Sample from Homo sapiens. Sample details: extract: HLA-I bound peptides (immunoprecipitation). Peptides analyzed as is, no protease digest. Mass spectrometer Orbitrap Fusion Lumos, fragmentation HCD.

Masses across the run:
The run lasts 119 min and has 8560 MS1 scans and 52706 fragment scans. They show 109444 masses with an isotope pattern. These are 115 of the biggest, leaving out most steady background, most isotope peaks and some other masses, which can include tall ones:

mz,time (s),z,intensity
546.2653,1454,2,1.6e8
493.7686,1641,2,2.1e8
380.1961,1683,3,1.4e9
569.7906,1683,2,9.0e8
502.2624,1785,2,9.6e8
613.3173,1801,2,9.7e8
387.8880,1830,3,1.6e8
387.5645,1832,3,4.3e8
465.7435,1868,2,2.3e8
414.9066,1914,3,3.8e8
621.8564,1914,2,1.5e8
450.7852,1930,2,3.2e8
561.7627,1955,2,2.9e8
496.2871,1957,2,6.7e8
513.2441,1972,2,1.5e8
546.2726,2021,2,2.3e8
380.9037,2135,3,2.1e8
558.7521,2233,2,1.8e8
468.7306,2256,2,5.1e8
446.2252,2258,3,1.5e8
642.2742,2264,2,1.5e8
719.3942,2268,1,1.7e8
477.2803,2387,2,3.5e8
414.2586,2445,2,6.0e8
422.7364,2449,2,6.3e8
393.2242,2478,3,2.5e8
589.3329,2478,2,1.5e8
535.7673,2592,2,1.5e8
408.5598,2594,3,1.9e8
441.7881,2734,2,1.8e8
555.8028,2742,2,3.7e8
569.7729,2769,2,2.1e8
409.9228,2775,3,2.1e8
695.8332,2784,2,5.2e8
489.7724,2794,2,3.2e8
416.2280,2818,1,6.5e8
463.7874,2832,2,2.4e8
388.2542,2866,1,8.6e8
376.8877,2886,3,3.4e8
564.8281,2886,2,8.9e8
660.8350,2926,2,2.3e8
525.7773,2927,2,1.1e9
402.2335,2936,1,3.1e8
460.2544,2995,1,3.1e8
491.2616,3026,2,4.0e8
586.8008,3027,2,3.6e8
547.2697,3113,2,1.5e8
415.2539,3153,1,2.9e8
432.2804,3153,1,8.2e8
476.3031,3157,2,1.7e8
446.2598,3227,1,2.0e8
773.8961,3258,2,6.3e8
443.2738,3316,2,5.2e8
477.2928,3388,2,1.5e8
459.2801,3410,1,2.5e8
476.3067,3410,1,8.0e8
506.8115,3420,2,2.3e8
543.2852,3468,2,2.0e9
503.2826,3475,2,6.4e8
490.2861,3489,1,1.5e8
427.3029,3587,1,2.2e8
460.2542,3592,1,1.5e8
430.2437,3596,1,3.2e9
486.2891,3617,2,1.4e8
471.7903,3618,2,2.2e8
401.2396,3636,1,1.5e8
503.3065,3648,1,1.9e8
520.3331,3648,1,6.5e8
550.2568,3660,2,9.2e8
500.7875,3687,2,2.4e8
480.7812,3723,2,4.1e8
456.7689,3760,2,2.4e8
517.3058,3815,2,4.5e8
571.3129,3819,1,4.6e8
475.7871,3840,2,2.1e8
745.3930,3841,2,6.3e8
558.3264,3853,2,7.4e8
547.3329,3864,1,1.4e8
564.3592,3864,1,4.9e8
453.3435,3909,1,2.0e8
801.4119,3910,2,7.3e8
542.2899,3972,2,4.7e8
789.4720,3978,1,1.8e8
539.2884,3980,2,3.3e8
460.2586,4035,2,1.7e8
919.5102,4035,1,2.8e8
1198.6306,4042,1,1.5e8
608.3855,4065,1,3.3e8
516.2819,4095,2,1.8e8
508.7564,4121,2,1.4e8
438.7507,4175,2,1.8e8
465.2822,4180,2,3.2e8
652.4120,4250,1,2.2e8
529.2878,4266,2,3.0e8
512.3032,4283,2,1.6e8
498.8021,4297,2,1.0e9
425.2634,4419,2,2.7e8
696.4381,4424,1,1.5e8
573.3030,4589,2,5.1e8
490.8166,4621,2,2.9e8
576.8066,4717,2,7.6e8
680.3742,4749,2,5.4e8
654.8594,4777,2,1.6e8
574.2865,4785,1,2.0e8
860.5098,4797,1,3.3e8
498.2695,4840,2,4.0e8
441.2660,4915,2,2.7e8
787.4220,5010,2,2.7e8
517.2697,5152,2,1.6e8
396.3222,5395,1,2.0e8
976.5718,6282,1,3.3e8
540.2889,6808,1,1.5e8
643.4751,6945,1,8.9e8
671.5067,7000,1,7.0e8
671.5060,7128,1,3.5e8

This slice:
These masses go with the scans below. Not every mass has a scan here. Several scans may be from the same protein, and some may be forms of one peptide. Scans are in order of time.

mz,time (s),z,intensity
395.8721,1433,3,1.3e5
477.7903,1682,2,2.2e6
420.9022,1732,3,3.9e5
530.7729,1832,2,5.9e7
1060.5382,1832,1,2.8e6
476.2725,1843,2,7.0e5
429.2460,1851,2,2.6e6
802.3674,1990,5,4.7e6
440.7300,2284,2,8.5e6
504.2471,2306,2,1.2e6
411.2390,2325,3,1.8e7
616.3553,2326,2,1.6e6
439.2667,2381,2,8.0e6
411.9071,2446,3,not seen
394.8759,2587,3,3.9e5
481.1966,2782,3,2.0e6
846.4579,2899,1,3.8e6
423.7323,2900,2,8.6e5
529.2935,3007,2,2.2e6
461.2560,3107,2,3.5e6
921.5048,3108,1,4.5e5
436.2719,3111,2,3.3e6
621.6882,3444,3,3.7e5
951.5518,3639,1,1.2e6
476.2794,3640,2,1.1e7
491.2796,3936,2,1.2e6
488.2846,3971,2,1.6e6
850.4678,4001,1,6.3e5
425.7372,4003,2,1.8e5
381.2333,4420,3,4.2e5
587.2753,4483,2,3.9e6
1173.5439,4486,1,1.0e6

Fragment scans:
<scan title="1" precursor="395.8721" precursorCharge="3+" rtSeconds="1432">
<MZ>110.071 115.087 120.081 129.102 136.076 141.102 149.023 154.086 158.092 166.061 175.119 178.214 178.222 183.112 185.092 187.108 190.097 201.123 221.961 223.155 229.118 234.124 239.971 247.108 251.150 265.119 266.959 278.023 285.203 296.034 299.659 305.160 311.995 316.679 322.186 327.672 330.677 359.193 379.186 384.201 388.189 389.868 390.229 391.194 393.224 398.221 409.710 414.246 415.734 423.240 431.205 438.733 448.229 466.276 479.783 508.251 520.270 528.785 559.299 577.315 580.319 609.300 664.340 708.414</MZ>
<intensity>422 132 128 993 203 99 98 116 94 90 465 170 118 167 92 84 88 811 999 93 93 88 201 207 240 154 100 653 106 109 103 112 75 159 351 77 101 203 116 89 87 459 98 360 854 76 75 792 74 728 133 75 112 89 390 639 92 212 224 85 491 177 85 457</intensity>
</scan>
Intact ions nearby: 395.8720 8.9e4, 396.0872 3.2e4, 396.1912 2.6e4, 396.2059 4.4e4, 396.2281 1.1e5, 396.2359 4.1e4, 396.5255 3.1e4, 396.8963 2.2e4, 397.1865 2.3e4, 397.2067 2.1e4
Annotation:
175.119 y1
322.186 y2
393.224 y3
508.251 y4
609.300 y5
528.785 y8^2+
577.315 b4
158.092 y1-17
305.160 y2-17
520.270 y8-17^2+
431.205 b3-18
559.299 b4-18
330.677 b5-18^2+
388.189 b6-18^2+
265.119 a2
389.868 parent-18^3+
120.081 F immonium
136.076 Y immonium
Best candidate: EYRKTDAFR, very high
From: Dysferlin (DYSF, O75923)

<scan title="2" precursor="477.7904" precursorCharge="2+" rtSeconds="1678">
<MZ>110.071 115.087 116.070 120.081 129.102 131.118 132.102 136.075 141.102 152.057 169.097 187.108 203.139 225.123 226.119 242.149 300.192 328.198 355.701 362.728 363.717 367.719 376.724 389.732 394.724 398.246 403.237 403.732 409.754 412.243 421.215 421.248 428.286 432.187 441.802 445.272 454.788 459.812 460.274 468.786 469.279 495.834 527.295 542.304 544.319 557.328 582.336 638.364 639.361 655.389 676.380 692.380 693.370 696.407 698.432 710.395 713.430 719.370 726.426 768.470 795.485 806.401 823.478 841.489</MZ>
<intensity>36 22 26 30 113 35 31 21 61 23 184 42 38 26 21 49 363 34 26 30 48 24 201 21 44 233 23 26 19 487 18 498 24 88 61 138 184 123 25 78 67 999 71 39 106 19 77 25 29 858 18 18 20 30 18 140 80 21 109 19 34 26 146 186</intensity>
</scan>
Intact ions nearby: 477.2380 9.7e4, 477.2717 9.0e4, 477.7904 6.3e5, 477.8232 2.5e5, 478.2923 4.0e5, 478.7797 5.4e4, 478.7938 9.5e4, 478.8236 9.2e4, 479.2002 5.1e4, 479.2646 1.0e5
Annotation:
132.102 y1
203.139 y2
300.192 y3
428.286 y4
557.328 y5
713.430 y6
841.489 y7
421.248 y7^2+
242.149 b2
527.295 b4
655.389 b5
328.198 b5^2+
376.724 b6^2+
823.478 b7
412.243 b7^2+
696.407 y6-17
225.123 b2-17
638.364 b5-17
367.719 b6-18^2+
403.237 b7-18^2+
403.732 b7-17^2+
795.485 a7
468.786 parent-18^2+
469.279 parent-17^2+
141.102 internal PA-28
169.097 internal PA
542.304 internal QREK
Best candidate: IQREKPAI, very high
From: Dysferlin (DYSF, O75923)

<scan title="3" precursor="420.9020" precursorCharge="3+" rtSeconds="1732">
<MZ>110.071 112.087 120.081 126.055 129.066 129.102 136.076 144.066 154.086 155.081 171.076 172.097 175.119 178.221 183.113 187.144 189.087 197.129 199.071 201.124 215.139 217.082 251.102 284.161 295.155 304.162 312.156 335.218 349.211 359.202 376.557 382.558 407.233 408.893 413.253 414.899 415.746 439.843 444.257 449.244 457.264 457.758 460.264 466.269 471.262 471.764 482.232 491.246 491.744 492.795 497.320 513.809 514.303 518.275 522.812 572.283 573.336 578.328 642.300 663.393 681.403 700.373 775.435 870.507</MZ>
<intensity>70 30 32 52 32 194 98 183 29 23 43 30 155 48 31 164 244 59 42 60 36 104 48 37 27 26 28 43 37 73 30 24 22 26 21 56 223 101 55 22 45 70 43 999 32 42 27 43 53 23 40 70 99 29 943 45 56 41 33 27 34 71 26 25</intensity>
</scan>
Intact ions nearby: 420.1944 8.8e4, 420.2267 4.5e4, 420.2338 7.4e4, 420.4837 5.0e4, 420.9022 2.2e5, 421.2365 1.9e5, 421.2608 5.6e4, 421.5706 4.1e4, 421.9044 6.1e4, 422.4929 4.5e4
Annotation:
175.119 y1
304.162 y2
460.264 y3
295.155 y4^2+
359.202 y5^2+
415.746 y6^2+
466.269 y7^2+
522.812 y8^2+
573.336 y9^2+
382.558 y9^3+
217.082 b2
572.283 y4-17
700.373 y5-17
407.233 y6-17^2+
457.264 y7-18^2+
457.758 y7-17^2+
513.809 y8-18^2+
514.303 y8-17^2+
199.071 b2-18
312.156 b3-18
189.087 a2
414.899 parent-18^3+
187.144 internal TL-28
197.129 internal TL-18
215.139 internal TL
112.087 R-17 immonium
Best candidate: DTLTLKERER, very high
From: Septin-2 (SEPTIN2, Q15019)

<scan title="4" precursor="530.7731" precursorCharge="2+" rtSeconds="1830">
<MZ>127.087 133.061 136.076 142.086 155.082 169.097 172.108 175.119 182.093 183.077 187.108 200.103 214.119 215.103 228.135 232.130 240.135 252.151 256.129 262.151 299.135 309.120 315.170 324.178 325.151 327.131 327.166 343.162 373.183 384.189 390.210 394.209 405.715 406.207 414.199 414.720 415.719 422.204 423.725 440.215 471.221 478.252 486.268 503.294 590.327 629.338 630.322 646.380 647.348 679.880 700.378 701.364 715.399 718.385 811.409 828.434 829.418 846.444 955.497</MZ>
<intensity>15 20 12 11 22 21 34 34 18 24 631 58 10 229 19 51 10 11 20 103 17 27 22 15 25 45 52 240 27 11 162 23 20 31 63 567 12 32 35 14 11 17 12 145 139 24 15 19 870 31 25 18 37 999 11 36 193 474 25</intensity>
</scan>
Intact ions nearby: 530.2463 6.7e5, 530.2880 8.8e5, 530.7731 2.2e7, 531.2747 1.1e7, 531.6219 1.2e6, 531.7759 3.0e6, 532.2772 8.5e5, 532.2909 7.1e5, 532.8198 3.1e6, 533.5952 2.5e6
Annotation:
175.119 y1
262.151 y2
390.210 y3
503.294 y4
590.327 y5
647.348 y6
324.178 y6^2+
718.385 y7
846.444 y8
423.725 y8^2+
215.103 b2
343.162 b3
414.199 b4
471.221 b5
373.183 y3-17
486.268 y4-17
629.338 y6-18
630.322 y6-17
700.378 y7-18
701.364 y7-17
828.434 y8-18
829.418 y8-17
414.720 y8-18^2+
325.151 b3-18
187.108 a2
315.170 a3
172.108 internal QA-28
200.103 internal QA
228.135 internal VQ
Best candidate: DVQAGSLQSR, very high
From: Transcription factor 7-like 2 (TCF7L2, Q9NQB0)

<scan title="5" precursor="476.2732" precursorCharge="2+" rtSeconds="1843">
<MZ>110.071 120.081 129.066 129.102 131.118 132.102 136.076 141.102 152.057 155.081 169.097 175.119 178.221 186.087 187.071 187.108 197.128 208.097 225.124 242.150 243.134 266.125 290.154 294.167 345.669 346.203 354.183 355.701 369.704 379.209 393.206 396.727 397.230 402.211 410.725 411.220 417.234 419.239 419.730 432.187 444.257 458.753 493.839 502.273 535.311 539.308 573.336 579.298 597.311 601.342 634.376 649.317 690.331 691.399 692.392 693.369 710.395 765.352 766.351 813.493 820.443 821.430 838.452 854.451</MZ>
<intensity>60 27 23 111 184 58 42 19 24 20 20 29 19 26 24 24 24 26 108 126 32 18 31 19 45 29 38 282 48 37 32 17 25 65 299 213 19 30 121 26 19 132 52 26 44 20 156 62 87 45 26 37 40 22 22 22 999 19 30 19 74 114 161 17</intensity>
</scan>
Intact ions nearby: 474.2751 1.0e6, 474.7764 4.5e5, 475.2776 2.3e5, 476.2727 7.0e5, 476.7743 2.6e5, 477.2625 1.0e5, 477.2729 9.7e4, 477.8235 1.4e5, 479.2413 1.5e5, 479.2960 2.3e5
Annotation:
132.102 y1
417.234 y4
573.336 y5
710.395 y6
355.701 y6^2+
838.452 y7
419.730 y7^2+
242.150 b2
379.209 b3
535.311 b4
634.376 b5
691.399 b6
346.203 b6^2+
820.443 b7
410.725 b7^2+
243.134 y2-18
693.369 y6-17
821.430 y7-17
411.220 y7-17^2+
225.124 b2-17
402.211 b7-17^2+
187.071 internal GE
266.125 internal QH
294.167 internal HR
110.071 H immonium
Best candidate: LQHRVGEI, very high
From: Signal transducer and activator of transcription 6 (STAT6, P42226)

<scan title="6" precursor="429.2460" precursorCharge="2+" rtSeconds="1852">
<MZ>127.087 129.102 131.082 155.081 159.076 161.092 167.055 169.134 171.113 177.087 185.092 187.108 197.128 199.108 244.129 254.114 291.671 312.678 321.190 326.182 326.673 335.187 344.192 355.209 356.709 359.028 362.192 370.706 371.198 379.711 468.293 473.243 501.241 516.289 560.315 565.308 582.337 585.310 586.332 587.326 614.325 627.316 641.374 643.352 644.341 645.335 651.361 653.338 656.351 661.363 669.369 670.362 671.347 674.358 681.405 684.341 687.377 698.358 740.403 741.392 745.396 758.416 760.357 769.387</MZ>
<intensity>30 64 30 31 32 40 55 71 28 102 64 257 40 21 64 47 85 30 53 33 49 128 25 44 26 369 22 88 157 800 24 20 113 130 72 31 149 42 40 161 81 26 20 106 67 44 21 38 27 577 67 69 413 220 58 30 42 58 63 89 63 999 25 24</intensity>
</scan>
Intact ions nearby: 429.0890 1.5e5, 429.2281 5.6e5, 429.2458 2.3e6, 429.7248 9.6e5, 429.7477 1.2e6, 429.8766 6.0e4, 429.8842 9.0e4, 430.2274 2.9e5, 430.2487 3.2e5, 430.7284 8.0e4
Annotation:
177.087 y2
560.315 y5
661.363 y6
758.416 y7
379.711 y7^2+
197.128 b2
681.405 b6
159.076 y2-18
643.352 y6-18
644.341 y6-17
740.403 y7-18
741.392 y7-17
370.706 y7-18^2+
371.198 y7-17^2+
169.134 a2
171.113 internal PT-28
199.108 internal PT
355.209 internal PTR
468.293 internal PTRL
582.337 internal PTRLN
669.369 internal PTRLNS
Best candidate: VPTRLNSA, high
From: Complement decay-accelerating factor (CD55, P08174)

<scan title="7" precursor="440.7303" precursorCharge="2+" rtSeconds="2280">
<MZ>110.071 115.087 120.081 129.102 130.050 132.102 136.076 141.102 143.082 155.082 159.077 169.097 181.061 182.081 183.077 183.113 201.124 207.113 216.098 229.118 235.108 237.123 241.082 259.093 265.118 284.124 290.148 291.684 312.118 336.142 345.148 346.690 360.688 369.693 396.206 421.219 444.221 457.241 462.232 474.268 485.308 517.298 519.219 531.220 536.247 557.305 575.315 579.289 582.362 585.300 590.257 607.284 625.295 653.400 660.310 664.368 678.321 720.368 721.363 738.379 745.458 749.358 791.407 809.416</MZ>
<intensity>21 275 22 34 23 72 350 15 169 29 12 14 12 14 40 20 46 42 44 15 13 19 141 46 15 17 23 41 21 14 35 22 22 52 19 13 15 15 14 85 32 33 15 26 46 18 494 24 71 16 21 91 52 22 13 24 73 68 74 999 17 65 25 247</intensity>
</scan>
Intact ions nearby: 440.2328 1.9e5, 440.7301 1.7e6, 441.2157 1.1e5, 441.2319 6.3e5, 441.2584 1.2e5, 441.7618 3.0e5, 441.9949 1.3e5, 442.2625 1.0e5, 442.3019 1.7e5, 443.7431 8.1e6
Annotation:
132.102 y1
474.268 y4
575.315 y5
738.379 y6
369.693 y6^2+
809.416 y7
143.082 b2
678.321 b6
749.358 b7
457.241 y4-17
557.305 y5-18
720.368 y6-18
360.688 y6-18^2+
791.407 y7-18
396.206 y7-18^2+
660.310 b6-18
115.087 a2
721.363 a7
207.113 internal AY-28
235.108 internal AY
237.123 internal YT-28
265.118 internal YT
421.219 internal YTR
444.221 internal TRDA
536.247 internal YTRD
136.076 Y immonium
Best candidate: AAYTRDAL, very high
From: Unconventional myosin-If (MYO1F, O00160)

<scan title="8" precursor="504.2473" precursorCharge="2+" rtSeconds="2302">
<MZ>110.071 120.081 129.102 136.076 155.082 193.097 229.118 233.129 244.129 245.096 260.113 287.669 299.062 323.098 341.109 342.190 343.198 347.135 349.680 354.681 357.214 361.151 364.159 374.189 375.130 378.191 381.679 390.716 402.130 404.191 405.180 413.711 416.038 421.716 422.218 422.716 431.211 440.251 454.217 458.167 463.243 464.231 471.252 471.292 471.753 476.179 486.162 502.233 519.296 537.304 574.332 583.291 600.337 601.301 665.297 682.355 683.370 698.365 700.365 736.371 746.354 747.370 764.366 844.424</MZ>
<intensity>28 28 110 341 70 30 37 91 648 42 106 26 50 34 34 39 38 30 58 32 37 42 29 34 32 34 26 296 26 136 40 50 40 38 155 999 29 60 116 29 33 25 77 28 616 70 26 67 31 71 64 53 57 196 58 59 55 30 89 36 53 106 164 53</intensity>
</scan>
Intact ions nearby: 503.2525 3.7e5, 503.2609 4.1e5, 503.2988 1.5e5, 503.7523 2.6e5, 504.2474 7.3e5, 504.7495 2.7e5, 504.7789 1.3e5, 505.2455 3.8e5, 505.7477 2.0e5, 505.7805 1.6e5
Annotation:
244.129 y3
343.198 y4
471.292 y5
600.337 y6
747.370 y7
374.189 y7^2+
844.424 y8
422.716 y8^2+
665.297 b5
764.366 b6
431.211 b7^2+
683.370 y7-64
342.190 y7-64^2+
390.716 y8-64^2+
413.711 y8-18^2+
601.301 b5-64
700.365 b6-64
746.354 b6-18
233.129 a2
736.371 a6
155.082 internal PG
245.096 internal PM(+15.99)
357.214 internal EKV
405.180 internal M(+15.99)EK
502.233 internal PM(+15.99)EK
136.076 Y immonium
Best candidate: YPM(+15.99)EKVPGA, very high
From: Dysferlin (DYSF, O75923)

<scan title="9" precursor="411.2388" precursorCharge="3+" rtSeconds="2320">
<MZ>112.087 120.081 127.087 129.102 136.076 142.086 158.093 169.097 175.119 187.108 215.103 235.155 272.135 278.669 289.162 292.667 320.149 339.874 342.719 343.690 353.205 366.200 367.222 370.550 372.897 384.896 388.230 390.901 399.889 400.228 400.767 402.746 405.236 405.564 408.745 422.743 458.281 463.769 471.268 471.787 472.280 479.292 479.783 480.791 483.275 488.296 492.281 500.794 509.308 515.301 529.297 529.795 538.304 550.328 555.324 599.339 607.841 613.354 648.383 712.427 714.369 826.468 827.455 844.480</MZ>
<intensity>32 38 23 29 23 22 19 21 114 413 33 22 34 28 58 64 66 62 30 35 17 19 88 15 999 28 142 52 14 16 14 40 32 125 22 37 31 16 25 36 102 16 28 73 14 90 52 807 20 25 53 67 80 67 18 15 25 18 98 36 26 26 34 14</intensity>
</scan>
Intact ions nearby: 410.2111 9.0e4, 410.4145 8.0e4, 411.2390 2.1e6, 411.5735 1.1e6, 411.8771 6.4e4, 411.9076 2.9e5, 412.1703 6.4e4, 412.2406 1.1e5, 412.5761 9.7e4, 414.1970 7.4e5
Annotation:
175.119 y1
289.162 y2
388.230 y3
648.383 y5
402.746 y6^2+
480.791 y7^2+
509.308 y8^2+
339.874 y8^3+
372.897 y9^3+
215.103 b2
292.667 b5^2+
366.200 b6^2+
844.480 b7
422.743 b7^2+
472.280 b8^2+
529.297 b9^2+
158.093 y1-17
272.135 y2-17
500.794 y8-17^2+
550.328 y9-17^2+
714.369 b6-17
826.468 b7-18
827.455 b7-17
463.769 b8-17^2+
187.108 a2
405.236 parent-18^3+
405.564 parent-17^3+
112.087 R-17 immonium
120.081 F immonium
529.795 b9^2+ isotope
Best candidate: DVGRRFLVNR, very high
From: 6-phosphofructo-2-kinase/fructose-2,6-bisphosphatase 3 (PFKFB3, Q16875)

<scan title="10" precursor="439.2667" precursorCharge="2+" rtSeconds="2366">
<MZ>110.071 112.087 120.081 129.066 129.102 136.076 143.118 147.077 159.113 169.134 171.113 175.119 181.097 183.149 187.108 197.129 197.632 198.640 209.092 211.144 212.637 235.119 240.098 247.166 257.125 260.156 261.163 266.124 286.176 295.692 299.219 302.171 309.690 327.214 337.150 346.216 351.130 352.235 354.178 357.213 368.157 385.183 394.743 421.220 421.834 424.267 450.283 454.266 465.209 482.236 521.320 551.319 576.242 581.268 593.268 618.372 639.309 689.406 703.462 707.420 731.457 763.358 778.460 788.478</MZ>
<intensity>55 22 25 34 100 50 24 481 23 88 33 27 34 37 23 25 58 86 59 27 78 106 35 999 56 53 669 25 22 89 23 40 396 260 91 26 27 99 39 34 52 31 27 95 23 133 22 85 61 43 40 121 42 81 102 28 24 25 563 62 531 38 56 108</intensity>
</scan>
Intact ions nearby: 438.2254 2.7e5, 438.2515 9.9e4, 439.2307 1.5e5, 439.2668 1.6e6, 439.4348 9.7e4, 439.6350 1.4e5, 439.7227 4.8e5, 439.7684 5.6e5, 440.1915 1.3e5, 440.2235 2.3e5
Annotation:
147.077 y2
357.213 y4
454.266 y5
551.319 y6
707.420 y7
778.460 y8
171.113 b2
327.214 b3
424.267 b4
212.637 b4^2+
521.320 b5
261.163 b5^2+
618.372 b6
309.690 b6^2+
731.457 b7
788.478 b8
394.743 b8^2+
129.066 y2-18
143.118 a2
299.219 a3
703.462 a7
183.149 internal PI-28
211.144 internal PI
112.087 R-17 immonium
Best candidate: VARPPPIGA, very high
From: Induced myeloid leukemia cell differentiation protein Mcl-1 (MCL1, Q07820)

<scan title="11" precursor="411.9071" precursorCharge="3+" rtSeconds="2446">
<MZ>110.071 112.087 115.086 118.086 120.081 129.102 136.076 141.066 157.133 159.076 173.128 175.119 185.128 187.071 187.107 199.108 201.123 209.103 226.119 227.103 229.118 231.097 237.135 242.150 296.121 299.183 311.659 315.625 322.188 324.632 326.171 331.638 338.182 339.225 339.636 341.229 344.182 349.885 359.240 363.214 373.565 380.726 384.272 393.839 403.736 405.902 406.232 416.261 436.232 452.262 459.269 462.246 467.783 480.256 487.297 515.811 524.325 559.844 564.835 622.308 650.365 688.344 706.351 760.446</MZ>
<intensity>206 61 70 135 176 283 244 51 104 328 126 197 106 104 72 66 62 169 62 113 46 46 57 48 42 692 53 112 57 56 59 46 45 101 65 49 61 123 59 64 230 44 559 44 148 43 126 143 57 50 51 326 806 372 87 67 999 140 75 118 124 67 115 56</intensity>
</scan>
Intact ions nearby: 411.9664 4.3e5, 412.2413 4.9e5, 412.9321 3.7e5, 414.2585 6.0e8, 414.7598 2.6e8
Annotation:
175.119 y1
359.240 y3
416.261 y4
487.297 y5
650.365 y6
403.736 y7^2+
467.783 y8^2+
524.325 y9^2+
349.885 y9^3+
559.844 y10^2+
373.565 y10^3+
187.071 b2
341.229 y3-18
459.269 y8-17^2+
515.811 y9-17^2+
159.076 a2
405.902 parent-18^3+
406.232 parent-17^3+
242.150 internal GAL
112.087 R-17 immonium
136.076 Y immonium
Best candidate: DALKRYAGALR, very high
From: Ubiquitin carboxyl-terminal hydrolase 14 (USP14, P54578)

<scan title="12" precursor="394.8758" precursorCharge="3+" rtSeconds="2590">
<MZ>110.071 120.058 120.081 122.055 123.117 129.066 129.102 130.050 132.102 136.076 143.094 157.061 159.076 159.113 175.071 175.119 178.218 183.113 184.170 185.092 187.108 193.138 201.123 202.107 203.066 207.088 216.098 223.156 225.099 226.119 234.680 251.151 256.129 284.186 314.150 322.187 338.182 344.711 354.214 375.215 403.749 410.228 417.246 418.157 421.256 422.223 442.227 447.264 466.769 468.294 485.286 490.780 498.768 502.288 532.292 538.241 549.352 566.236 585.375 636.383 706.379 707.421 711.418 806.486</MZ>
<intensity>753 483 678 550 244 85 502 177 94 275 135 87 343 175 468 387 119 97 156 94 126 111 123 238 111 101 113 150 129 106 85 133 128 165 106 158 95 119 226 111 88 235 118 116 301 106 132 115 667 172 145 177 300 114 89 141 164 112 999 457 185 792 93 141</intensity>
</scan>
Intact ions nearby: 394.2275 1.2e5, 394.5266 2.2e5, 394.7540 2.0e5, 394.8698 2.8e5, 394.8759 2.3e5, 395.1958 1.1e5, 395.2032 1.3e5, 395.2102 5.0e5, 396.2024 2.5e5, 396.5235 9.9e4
Annotation:
175.119 y1
322.187 y2
421.256 y3
549.352 y4
636.383 y5
707.421 y6
354.214 y6^2+
806.486 y7
403.749 y7^2+
447.264 y8^2+
490.780 y9^2+
203.066 b2
175.071 a2
120.081 F immonium
Best candidate: DSSSVASKVFR, very high
From: Atos homolog protein A (ATOSA, Q32MH5)

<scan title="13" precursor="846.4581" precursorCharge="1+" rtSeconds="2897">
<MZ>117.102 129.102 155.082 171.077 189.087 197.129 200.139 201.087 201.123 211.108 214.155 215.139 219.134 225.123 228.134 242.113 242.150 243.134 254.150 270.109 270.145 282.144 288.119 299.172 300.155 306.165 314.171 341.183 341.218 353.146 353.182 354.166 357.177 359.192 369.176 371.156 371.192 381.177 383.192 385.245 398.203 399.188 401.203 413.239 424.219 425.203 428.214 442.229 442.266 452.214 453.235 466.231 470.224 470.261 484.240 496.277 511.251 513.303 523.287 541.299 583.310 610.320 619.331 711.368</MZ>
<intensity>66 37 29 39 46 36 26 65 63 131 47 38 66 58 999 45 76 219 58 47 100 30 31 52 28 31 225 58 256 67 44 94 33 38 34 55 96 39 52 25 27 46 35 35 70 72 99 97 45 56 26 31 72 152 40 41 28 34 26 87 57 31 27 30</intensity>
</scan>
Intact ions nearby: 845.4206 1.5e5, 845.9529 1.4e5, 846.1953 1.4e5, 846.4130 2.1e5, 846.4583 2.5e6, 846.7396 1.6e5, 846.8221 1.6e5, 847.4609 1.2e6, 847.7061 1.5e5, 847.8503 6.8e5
Annotation:
219.134 y2
306.165 y3
619.331 y6
228.134 b2
341.218 b3
470.261 b4
541.299 b5
201.123 y2-18
359.192 y4-18
453.235 b4-17
523.287 b5-18
610.320 b6-18
711.368 b7-18
200.139 a2
442.266 a4
513.303 a5
270.109 internal EAS-18
288.119 internal EAS
314.171 internal IEA
353.182 internal QIE-18
371.192 internal QIE
401.203 internal IEAS
442.229 internal QIEA
Best candidate: VQIEASTV, very high
From: Septin-2 (SEPTIN2, Q15019)

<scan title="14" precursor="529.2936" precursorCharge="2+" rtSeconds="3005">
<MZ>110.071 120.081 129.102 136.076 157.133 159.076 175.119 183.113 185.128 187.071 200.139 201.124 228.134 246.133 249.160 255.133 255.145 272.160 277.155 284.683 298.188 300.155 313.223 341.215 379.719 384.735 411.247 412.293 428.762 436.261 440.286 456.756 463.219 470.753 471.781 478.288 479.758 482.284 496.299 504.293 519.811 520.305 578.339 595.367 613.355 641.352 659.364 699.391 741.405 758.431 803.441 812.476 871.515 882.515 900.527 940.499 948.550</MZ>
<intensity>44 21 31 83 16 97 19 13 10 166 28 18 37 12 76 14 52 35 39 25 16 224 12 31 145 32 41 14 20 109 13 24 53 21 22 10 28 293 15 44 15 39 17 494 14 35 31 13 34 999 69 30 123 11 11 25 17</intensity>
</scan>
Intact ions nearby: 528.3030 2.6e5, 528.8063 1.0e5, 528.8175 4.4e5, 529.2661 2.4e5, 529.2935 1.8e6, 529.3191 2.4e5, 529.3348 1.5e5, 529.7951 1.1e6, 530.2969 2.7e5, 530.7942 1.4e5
Annotation:
255.145 y2
411.247 y3
482.284 y4
595.367 y5
298.188 y5^2+
758.431 y6
379.719 y6^2+
871.515 y7
436.261 y7^2+
471.781 y8^2+
187.071 b2
300.155 b3
463.219 b4
803.441 b7
940.499 b8
470.753 b8^2+
578.339 y5-17
741.405 y6-17
159.076 a2
272.160 a3
157.133 internal AI-28
185.128 internal AI
249.160 internal IY-28
277.155 internal IY
478.288 internal LARH
504.293 internal YLAR
110.071 H immonium
136.076 Y immonium
Best candidate: DAIYLARHV, very high
From: 3-ketoacyl-CoA thiolase, mitochondrial (ACAA2, P42765)

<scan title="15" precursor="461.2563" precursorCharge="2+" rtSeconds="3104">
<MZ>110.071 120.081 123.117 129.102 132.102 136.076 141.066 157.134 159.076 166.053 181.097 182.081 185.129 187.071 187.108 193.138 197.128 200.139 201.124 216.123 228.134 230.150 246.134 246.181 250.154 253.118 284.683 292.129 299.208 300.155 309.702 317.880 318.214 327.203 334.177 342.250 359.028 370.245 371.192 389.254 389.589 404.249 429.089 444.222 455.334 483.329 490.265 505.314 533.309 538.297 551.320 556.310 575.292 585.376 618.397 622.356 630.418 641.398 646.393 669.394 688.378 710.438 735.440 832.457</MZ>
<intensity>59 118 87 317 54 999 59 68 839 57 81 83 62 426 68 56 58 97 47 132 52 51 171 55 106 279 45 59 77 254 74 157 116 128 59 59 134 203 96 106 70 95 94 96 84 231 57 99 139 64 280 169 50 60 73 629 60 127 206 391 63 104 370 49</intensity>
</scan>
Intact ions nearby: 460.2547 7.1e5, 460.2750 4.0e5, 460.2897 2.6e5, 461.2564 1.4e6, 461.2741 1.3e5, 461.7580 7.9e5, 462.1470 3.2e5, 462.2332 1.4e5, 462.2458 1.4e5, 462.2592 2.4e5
Annotation:
253.118 y2
551.320 y5
622.356 y6
735.440 y7
187.071 b2
300.155 b3
371.192 b4
556.310 b6
669.394 b7
832.457 b8
538.297 b6-18
159.076 a2
641.398 a7
157.134 internal AL-28
185.129 internal AL
200.139 internal AK
299.208 internal KGL
334.177 internal GLY
370.245 internal LAKG
136.076 Y immonium
Best candidate: DALAKGLYA, very high
From: Unconventional myosin-If (MYO1F, O00160)

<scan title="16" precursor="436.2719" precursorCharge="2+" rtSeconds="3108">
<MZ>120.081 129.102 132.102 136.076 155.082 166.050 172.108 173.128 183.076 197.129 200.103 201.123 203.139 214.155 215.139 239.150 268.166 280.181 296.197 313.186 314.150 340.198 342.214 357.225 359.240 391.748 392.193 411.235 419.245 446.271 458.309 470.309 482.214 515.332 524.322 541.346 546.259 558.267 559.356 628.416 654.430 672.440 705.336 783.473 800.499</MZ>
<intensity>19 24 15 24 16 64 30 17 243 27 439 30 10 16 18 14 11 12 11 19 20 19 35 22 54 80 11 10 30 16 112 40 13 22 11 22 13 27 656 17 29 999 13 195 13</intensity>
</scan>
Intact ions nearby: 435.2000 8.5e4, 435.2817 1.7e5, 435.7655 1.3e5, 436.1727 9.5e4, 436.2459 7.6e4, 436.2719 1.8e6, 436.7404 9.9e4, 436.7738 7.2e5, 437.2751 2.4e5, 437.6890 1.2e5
Annotation:
132.102 y1
203.139 y2
359.240 y3
458.309 y4
559.356 y5
280.181 y5^2+
672.440 y6
800.499 y7
200.103 b2
313.186 b3
342.214 y3-17
541.346 y5-18
654.430 y6-18
783.473 y7-17
391.748 y7-18^2+
183.076 b2-17
172.108 a2
173.128 internal TV-28
197.129 internal IT-18
201.123 internal TV
215.139 internal IT
357.225 internal TVR
470.309 internal ITVR
Best candidate: AQITVRAL, very high
From: OTU domain-containing protein 1 (OTUD1, Q5VV17)

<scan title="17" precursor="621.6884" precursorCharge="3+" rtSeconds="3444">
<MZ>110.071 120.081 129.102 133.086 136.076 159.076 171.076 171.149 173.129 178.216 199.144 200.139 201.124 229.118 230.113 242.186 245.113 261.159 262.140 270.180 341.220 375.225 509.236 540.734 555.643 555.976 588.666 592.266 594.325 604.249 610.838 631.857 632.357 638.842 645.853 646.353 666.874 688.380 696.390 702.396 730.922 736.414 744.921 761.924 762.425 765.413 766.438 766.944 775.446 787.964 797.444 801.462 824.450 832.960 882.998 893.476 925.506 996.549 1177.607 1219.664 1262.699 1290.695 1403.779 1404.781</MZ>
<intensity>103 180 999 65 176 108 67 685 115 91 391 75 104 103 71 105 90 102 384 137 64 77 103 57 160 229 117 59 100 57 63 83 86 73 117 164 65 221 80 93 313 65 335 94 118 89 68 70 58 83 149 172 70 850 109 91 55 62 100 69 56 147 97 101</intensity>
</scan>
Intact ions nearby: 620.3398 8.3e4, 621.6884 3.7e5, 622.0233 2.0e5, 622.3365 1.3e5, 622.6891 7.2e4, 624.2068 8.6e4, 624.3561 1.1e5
Annotation:
262.140 y2
375.225 y3
765.413 y7
893.476 y9
761.924 y14^2+
797.444 y15^2+
832.960 y16^2+
555.643 y16^3+
588.666 y17^3+
199.144 b2
270.180 b3
341.220 b4
688.380 b14^2+
744.921 b15^2+
801.462 b16^2+
245.113 y2-17
824.450 y16-17^2+
736.414 b15-17^2+
171.149 a2
242.186 a3
200.139 internal AK
120.081 F immonium
136.076 Y immonium
555.976 y16^3+ isotope
762.425 y14^2+ isotope
Best candidate: VVAAKRTPFGAYGGLLKD, high
From: 3-ketoacyl-CoA thiolase, mitochondrial (ACAA2, P42765)

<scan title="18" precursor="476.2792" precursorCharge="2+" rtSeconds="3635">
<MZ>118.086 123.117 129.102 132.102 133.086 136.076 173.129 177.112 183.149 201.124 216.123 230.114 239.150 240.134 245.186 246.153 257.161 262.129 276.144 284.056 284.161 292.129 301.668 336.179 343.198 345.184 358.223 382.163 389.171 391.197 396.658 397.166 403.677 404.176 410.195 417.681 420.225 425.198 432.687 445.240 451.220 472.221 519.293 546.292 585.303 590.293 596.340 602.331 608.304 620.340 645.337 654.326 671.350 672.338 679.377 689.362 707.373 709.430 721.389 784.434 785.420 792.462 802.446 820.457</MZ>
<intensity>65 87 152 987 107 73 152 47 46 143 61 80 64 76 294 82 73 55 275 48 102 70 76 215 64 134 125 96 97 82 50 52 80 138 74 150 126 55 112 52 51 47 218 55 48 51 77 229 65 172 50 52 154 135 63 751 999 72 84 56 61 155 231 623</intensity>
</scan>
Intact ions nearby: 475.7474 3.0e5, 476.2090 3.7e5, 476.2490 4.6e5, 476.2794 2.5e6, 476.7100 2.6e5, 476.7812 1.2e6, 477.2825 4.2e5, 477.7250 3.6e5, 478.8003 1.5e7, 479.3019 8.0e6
Annotation:
132.102 y1
245.186 y2
257.161 b2
420.225 b3
519.293 b4
620.340 b5
707.373 b6
820.457 b7
239.150 b2-18
240.134 b2-17
602.331 b5-18
301.668 b5-18^2+
689.362 b6-18
345.184 b6-18^2+
802.446 b7-18
679.377 a6
792.462 a7
173.129 internal VT-28
201.124 internal VT
292.129 internal QY
391.197 internal QYV
451.220 internal YVTS
136.076 Y immonium
Best candidate: KQYVTSLL, high
From: Signal transducer and activator of transcription 6 (STAT6, P42226)

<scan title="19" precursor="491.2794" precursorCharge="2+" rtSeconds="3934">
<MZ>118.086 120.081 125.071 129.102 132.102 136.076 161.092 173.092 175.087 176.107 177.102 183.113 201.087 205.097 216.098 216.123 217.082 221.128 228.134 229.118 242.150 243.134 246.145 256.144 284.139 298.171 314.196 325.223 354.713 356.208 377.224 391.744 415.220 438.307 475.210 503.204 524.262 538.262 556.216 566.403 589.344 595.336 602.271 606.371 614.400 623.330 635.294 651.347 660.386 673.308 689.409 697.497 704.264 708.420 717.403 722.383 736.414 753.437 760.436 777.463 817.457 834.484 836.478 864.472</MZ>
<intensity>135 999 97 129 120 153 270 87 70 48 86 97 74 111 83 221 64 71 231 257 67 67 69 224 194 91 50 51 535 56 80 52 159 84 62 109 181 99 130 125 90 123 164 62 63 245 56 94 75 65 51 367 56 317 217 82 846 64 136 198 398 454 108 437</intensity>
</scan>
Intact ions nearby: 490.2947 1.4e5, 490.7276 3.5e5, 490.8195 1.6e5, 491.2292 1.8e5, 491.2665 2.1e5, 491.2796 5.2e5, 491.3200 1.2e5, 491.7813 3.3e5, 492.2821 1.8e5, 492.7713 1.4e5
Annotation:
118.086 y1
246.145 y2
614.400 y5
777.463 y6
834.484 y7
205.097 b2
524.262 b4
623.330 b5
736.414 b6
864.472 b7
228.134 y2-18
229.118 y2-17
760.436 y6-17
817.457 y7-17
177.102 a2
595.336 a5
708.420 a6
836.478 a7
242.150 internal LQ
120.081 F immonium
136.076 Y immonium
Best candidate: FGYRVLQV, very high
From: Integrin alpha-L (ITGAL, P20701)

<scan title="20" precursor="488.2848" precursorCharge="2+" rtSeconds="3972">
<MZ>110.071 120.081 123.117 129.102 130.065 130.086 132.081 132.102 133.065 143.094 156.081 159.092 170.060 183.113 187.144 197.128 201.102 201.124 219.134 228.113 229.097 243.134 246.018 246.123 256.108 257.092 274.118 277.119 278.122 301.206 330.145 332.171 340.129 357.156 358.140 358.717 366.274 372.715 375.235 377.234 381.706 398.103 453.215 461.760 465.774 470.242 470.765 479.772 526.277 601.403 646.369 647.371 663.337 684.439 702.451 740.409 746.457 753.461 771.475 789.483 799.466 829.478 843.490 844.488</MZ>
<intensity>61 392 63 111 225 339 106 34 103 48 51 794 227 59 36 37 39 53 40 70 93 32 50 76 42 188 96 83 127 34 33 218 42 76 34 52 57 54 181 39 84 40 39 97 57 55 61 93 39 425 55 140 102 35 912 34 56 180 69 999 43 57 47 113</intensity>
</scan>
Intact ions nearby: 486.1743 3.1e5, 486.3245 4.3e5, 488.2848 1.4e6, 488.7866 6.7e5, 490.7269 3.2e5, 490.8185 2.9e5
Annotation:
219.134 y2
375.235 y3
601.403 y5
301.206 y5^2+
702.451 y6
789.483 y7
274.118 b2
201.124 y2-18
684.439 y6-18
771.475 y7-18
256.108 b2-18
357.156 b3-18
470.242 b4-18
740.409 b6-17
246.123 a2
479.772 parent-17^2+
159.092 W immonium
Best candidate: WSTLLRTV, very high
From: Polypeptide N-acetylgalactosaminyltransferase 6 (GALNT6, Q8NCL4) (or a close relative)

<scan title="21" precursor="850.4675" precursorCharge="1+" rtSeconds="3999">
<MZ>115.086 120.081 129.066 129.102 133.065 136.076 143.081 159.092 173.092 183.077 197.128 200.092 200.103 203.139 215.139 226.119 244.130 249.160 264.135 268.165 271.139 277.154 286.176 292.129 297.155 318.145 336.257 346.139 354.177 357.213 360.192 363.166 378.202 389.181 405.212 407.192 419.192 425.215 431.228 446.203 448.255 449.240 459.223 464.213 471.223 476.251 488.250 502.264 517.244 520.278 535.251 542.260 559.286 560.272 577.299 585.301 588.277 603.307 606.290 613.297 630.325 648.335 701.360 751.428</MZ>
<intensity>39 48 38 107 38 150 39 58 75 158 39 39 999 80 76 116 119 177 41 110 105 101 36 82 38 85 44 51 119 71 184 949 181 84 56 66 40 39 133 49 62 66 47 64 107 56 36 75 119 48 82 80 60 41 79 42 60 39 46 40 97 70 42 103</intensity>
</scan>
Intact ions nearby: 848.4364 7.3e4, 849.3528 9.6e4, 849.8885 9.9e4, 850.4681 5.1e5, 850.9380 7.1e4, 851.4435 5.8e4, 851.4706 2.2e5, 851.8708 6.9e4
Annotation:
203.139 y2
200.103 b2
363.166 b3
476.251 b4
577.299 b5
648.335 b6
357.213 y4-18
459.223 b4-17
559.286 b5-18
560.272 b5-17
630.325 b6-18
701.360 b7-18
448.255 a4
115.086 internal AA-28
143.081 internal AA
173.092 internal TA
197.128 internal IT-18
215.139 internal IT
226.119 internal TAA-18
244.130 internal TAA
249.160 internal YI-28
264.135 internal QY-28
268.165 internal ITA-18
277.154 internal YI
286.176 internal ITA
292.129 internal QY
360.192 internal YIT-18
378.202 internal YIT
405.212 internal QYI
449.240 internal YITA
136.076 Y immonium
Best candidate: AQYITAAL, very high
From: Ubiquitin carboxyl-terminal hydrolase 14 (USP14, P54578)

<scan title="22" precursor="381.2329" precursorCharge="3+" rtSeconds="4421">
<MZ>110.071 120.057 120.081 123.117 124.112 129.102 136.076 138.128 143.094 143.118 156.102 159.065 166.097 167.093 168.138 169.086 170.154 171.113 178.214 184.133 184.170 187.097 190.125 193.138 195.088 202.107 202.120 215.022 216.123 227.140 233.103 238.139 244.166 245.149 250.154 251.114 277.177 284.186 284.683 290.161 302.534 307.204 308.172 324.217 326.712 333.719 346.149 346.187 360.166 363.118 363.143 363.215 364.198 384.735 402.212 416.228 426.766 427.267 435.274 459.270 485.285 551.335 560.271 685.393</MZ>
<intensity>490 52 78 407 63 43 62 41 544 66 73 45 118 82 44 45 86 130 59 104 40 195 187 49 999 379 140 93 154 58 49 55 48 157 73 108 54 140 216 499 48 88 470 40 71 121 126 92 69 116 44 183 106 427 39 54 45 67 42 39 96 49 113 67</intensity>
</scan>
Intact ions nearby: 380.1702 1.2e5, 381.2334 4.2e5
Annotation: none made
Best candidate: unidentified

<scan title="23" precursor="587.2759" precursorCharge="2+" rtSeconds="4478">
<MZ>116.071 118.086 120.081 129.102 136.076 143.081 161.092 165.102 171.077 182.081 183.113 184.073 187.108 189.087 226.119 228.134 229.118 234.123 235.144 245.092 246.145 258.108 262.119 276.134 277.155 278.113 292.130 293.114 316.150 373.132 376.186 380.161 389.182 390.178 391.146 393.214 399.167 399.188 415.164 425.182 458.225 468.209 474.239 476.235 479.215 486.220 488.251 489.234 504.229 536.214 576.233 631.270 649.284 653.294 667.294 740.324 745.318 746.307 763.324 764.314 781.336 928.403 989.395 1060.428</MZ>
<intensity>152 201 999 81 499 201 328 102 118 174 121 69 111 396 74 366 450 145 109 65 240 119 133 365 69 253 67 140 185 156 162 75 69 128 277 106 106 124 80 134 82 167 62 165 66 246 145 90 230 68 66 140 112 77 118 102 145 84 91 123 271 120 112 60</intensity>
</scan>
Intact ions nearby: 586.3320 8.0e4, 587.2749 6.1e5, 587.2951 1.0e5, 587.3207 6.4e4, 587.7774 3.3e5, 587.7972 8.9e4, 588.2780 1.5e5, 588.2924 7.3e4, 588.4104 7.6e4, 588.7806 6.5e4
Annotation:
118.086 y1
246.145 y2
393.214 y3
189.087 b2
391.146 b4
504.229 b5
667.294 b6
781.336 b7
928.403 b8
228.134 y2-18
229.118 y2-17
376.186 y3-17
653.294 y5-17
171.077 b2-18
258.108 b3-18
373.132 b4-18
486.220 b5-18
649.284 b6-18
763.324 b7-18
764.314 b7-17
161.092 a2
476.235 a5
234.123 internal NF-28
262.119 internal NF
276.134 internal FQ
277.155 internal LY
278.113 internal YN
316.150 internal SDL
390.178 internal NFQ
425.182 internal YNF
479.215 internal SDLY
120.081 F immonium
136.076 Y immonium
Best candidate: STSDLYNFQV, very high
From: Interferon regulatory factor 1 (IRF1, P10914)

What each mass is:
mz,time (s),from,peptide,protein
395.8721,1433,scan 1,EYRKTDAFR,DYSF
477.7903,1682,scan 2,IQREKPAI,DYSF
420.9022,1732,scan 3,DTLTLKERER,SEPTIN2
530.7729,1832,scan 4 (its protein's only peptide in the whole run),DVQAGSLQSR,TCF7L2 (rests on one peptide)
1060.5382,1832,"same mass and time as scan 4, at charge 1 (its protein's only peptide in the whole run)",DVQAGSLQSR,TCF7L2 (rests on one peptide)
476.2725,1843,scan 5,LQHRVGEI,STAT6
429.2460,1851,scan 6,VPTRLNSA,CD55
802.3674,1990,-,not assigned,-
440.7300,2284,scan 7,AAYTRDAL,MYO1F
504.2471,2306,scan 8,YPM(+15.99)EKVPGA,DYSF
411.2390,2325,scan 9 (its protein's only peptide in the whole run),DVGRRFLVNR,PFKFB3 (rests on one peptide)
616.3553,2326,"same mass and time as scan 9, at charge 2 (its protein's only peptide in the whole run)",DVGRRFLVNR,PFKFB3 (rests on one peptide)
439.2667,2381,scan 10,VARPPPIGA,MCL1
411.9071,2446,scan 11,DALKRYAGALR,USP14
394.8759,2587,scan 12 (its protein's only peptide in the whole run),DSSSVASKVFR,ATOSA (rests on one peptide)
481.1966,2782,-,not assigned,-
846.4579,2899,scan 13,VQIEASTV,SEPTIN2
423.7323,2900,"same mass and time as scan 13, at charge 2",VQIEASTV,SEPTIN2
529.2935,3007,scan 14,DAIYLARHV,ACAA2
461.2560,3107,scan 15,DALAKGLYA,MYO1F
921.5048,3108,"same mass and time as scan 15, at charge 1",DALAKGLYA,MYO1F
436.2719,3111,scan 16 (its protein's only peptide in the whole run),AQITVRAL,OTUD1 (rests on one peptide)
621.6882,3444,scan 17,VVAAKRTPFGAYGGLLKD,ACAA2
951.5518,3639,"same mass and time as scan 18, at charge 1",KQYVTSLL,STAT6
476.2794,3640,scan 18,KQYVTSLL,STAT6
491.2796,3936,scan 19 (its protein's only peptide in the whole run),FGYRVLQV,ITGAL (rests on one peptide)
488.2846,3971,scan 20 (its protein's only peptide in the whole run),WSTLLRTV,GALNT6 (or a close relative) (rests on one peptide)
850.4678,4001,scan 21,AQYITAAL,USP14
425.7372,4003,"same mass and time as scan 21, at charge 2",AQYITAAL,USP14
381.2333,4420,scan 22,not assigned,-
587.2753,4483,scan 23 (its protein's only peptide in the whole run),STSDLYNFQV,IRF1 (rests on one peptide)
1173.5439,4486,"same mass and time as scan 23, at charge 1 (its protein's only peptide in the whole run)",STSDLYNFQV,IRF1 (rests on one peptide)

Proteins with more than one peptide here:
- Scans 1, 2 and 8: 3 peptides of Dysferlin (DYSF, O75923). These scans cover residues 838-846, 1082-1090 and 1277-1284 of its 2080 residues.
- Scans 3 and 13: 2 peptides of Septin-2 (SEPTIN2, Q15019). These scans cover residues 79-86 and 185-194 of its 361 residues.
- Scans 5 and 18: 2 peptides of Signal transducer and activator of transcription 6 (STAT6, P42226). These scans cover residues 137-144 and 544-551 of its 847 residues.
- Scans 7 and 15: 2 peptides of Unconventional myosin-If (MYO1F, O00160). These scans cover residues 346-359 of its 1098 residues.
- Scans 11 and 21: 2 peptides of Ubiquitin carboxyl-terminal hydrolase 14 (USP14, P54578). These scans cover residues 131-141 and 149-156 of its 494 residues.
- Scans 14 and 17: 2 peptides of 3-ketoacyl-CoA thiolase, mitochondrial (ACAA2, P42765). These scans cover residues 9-26 and 65-73 of its 397 residues.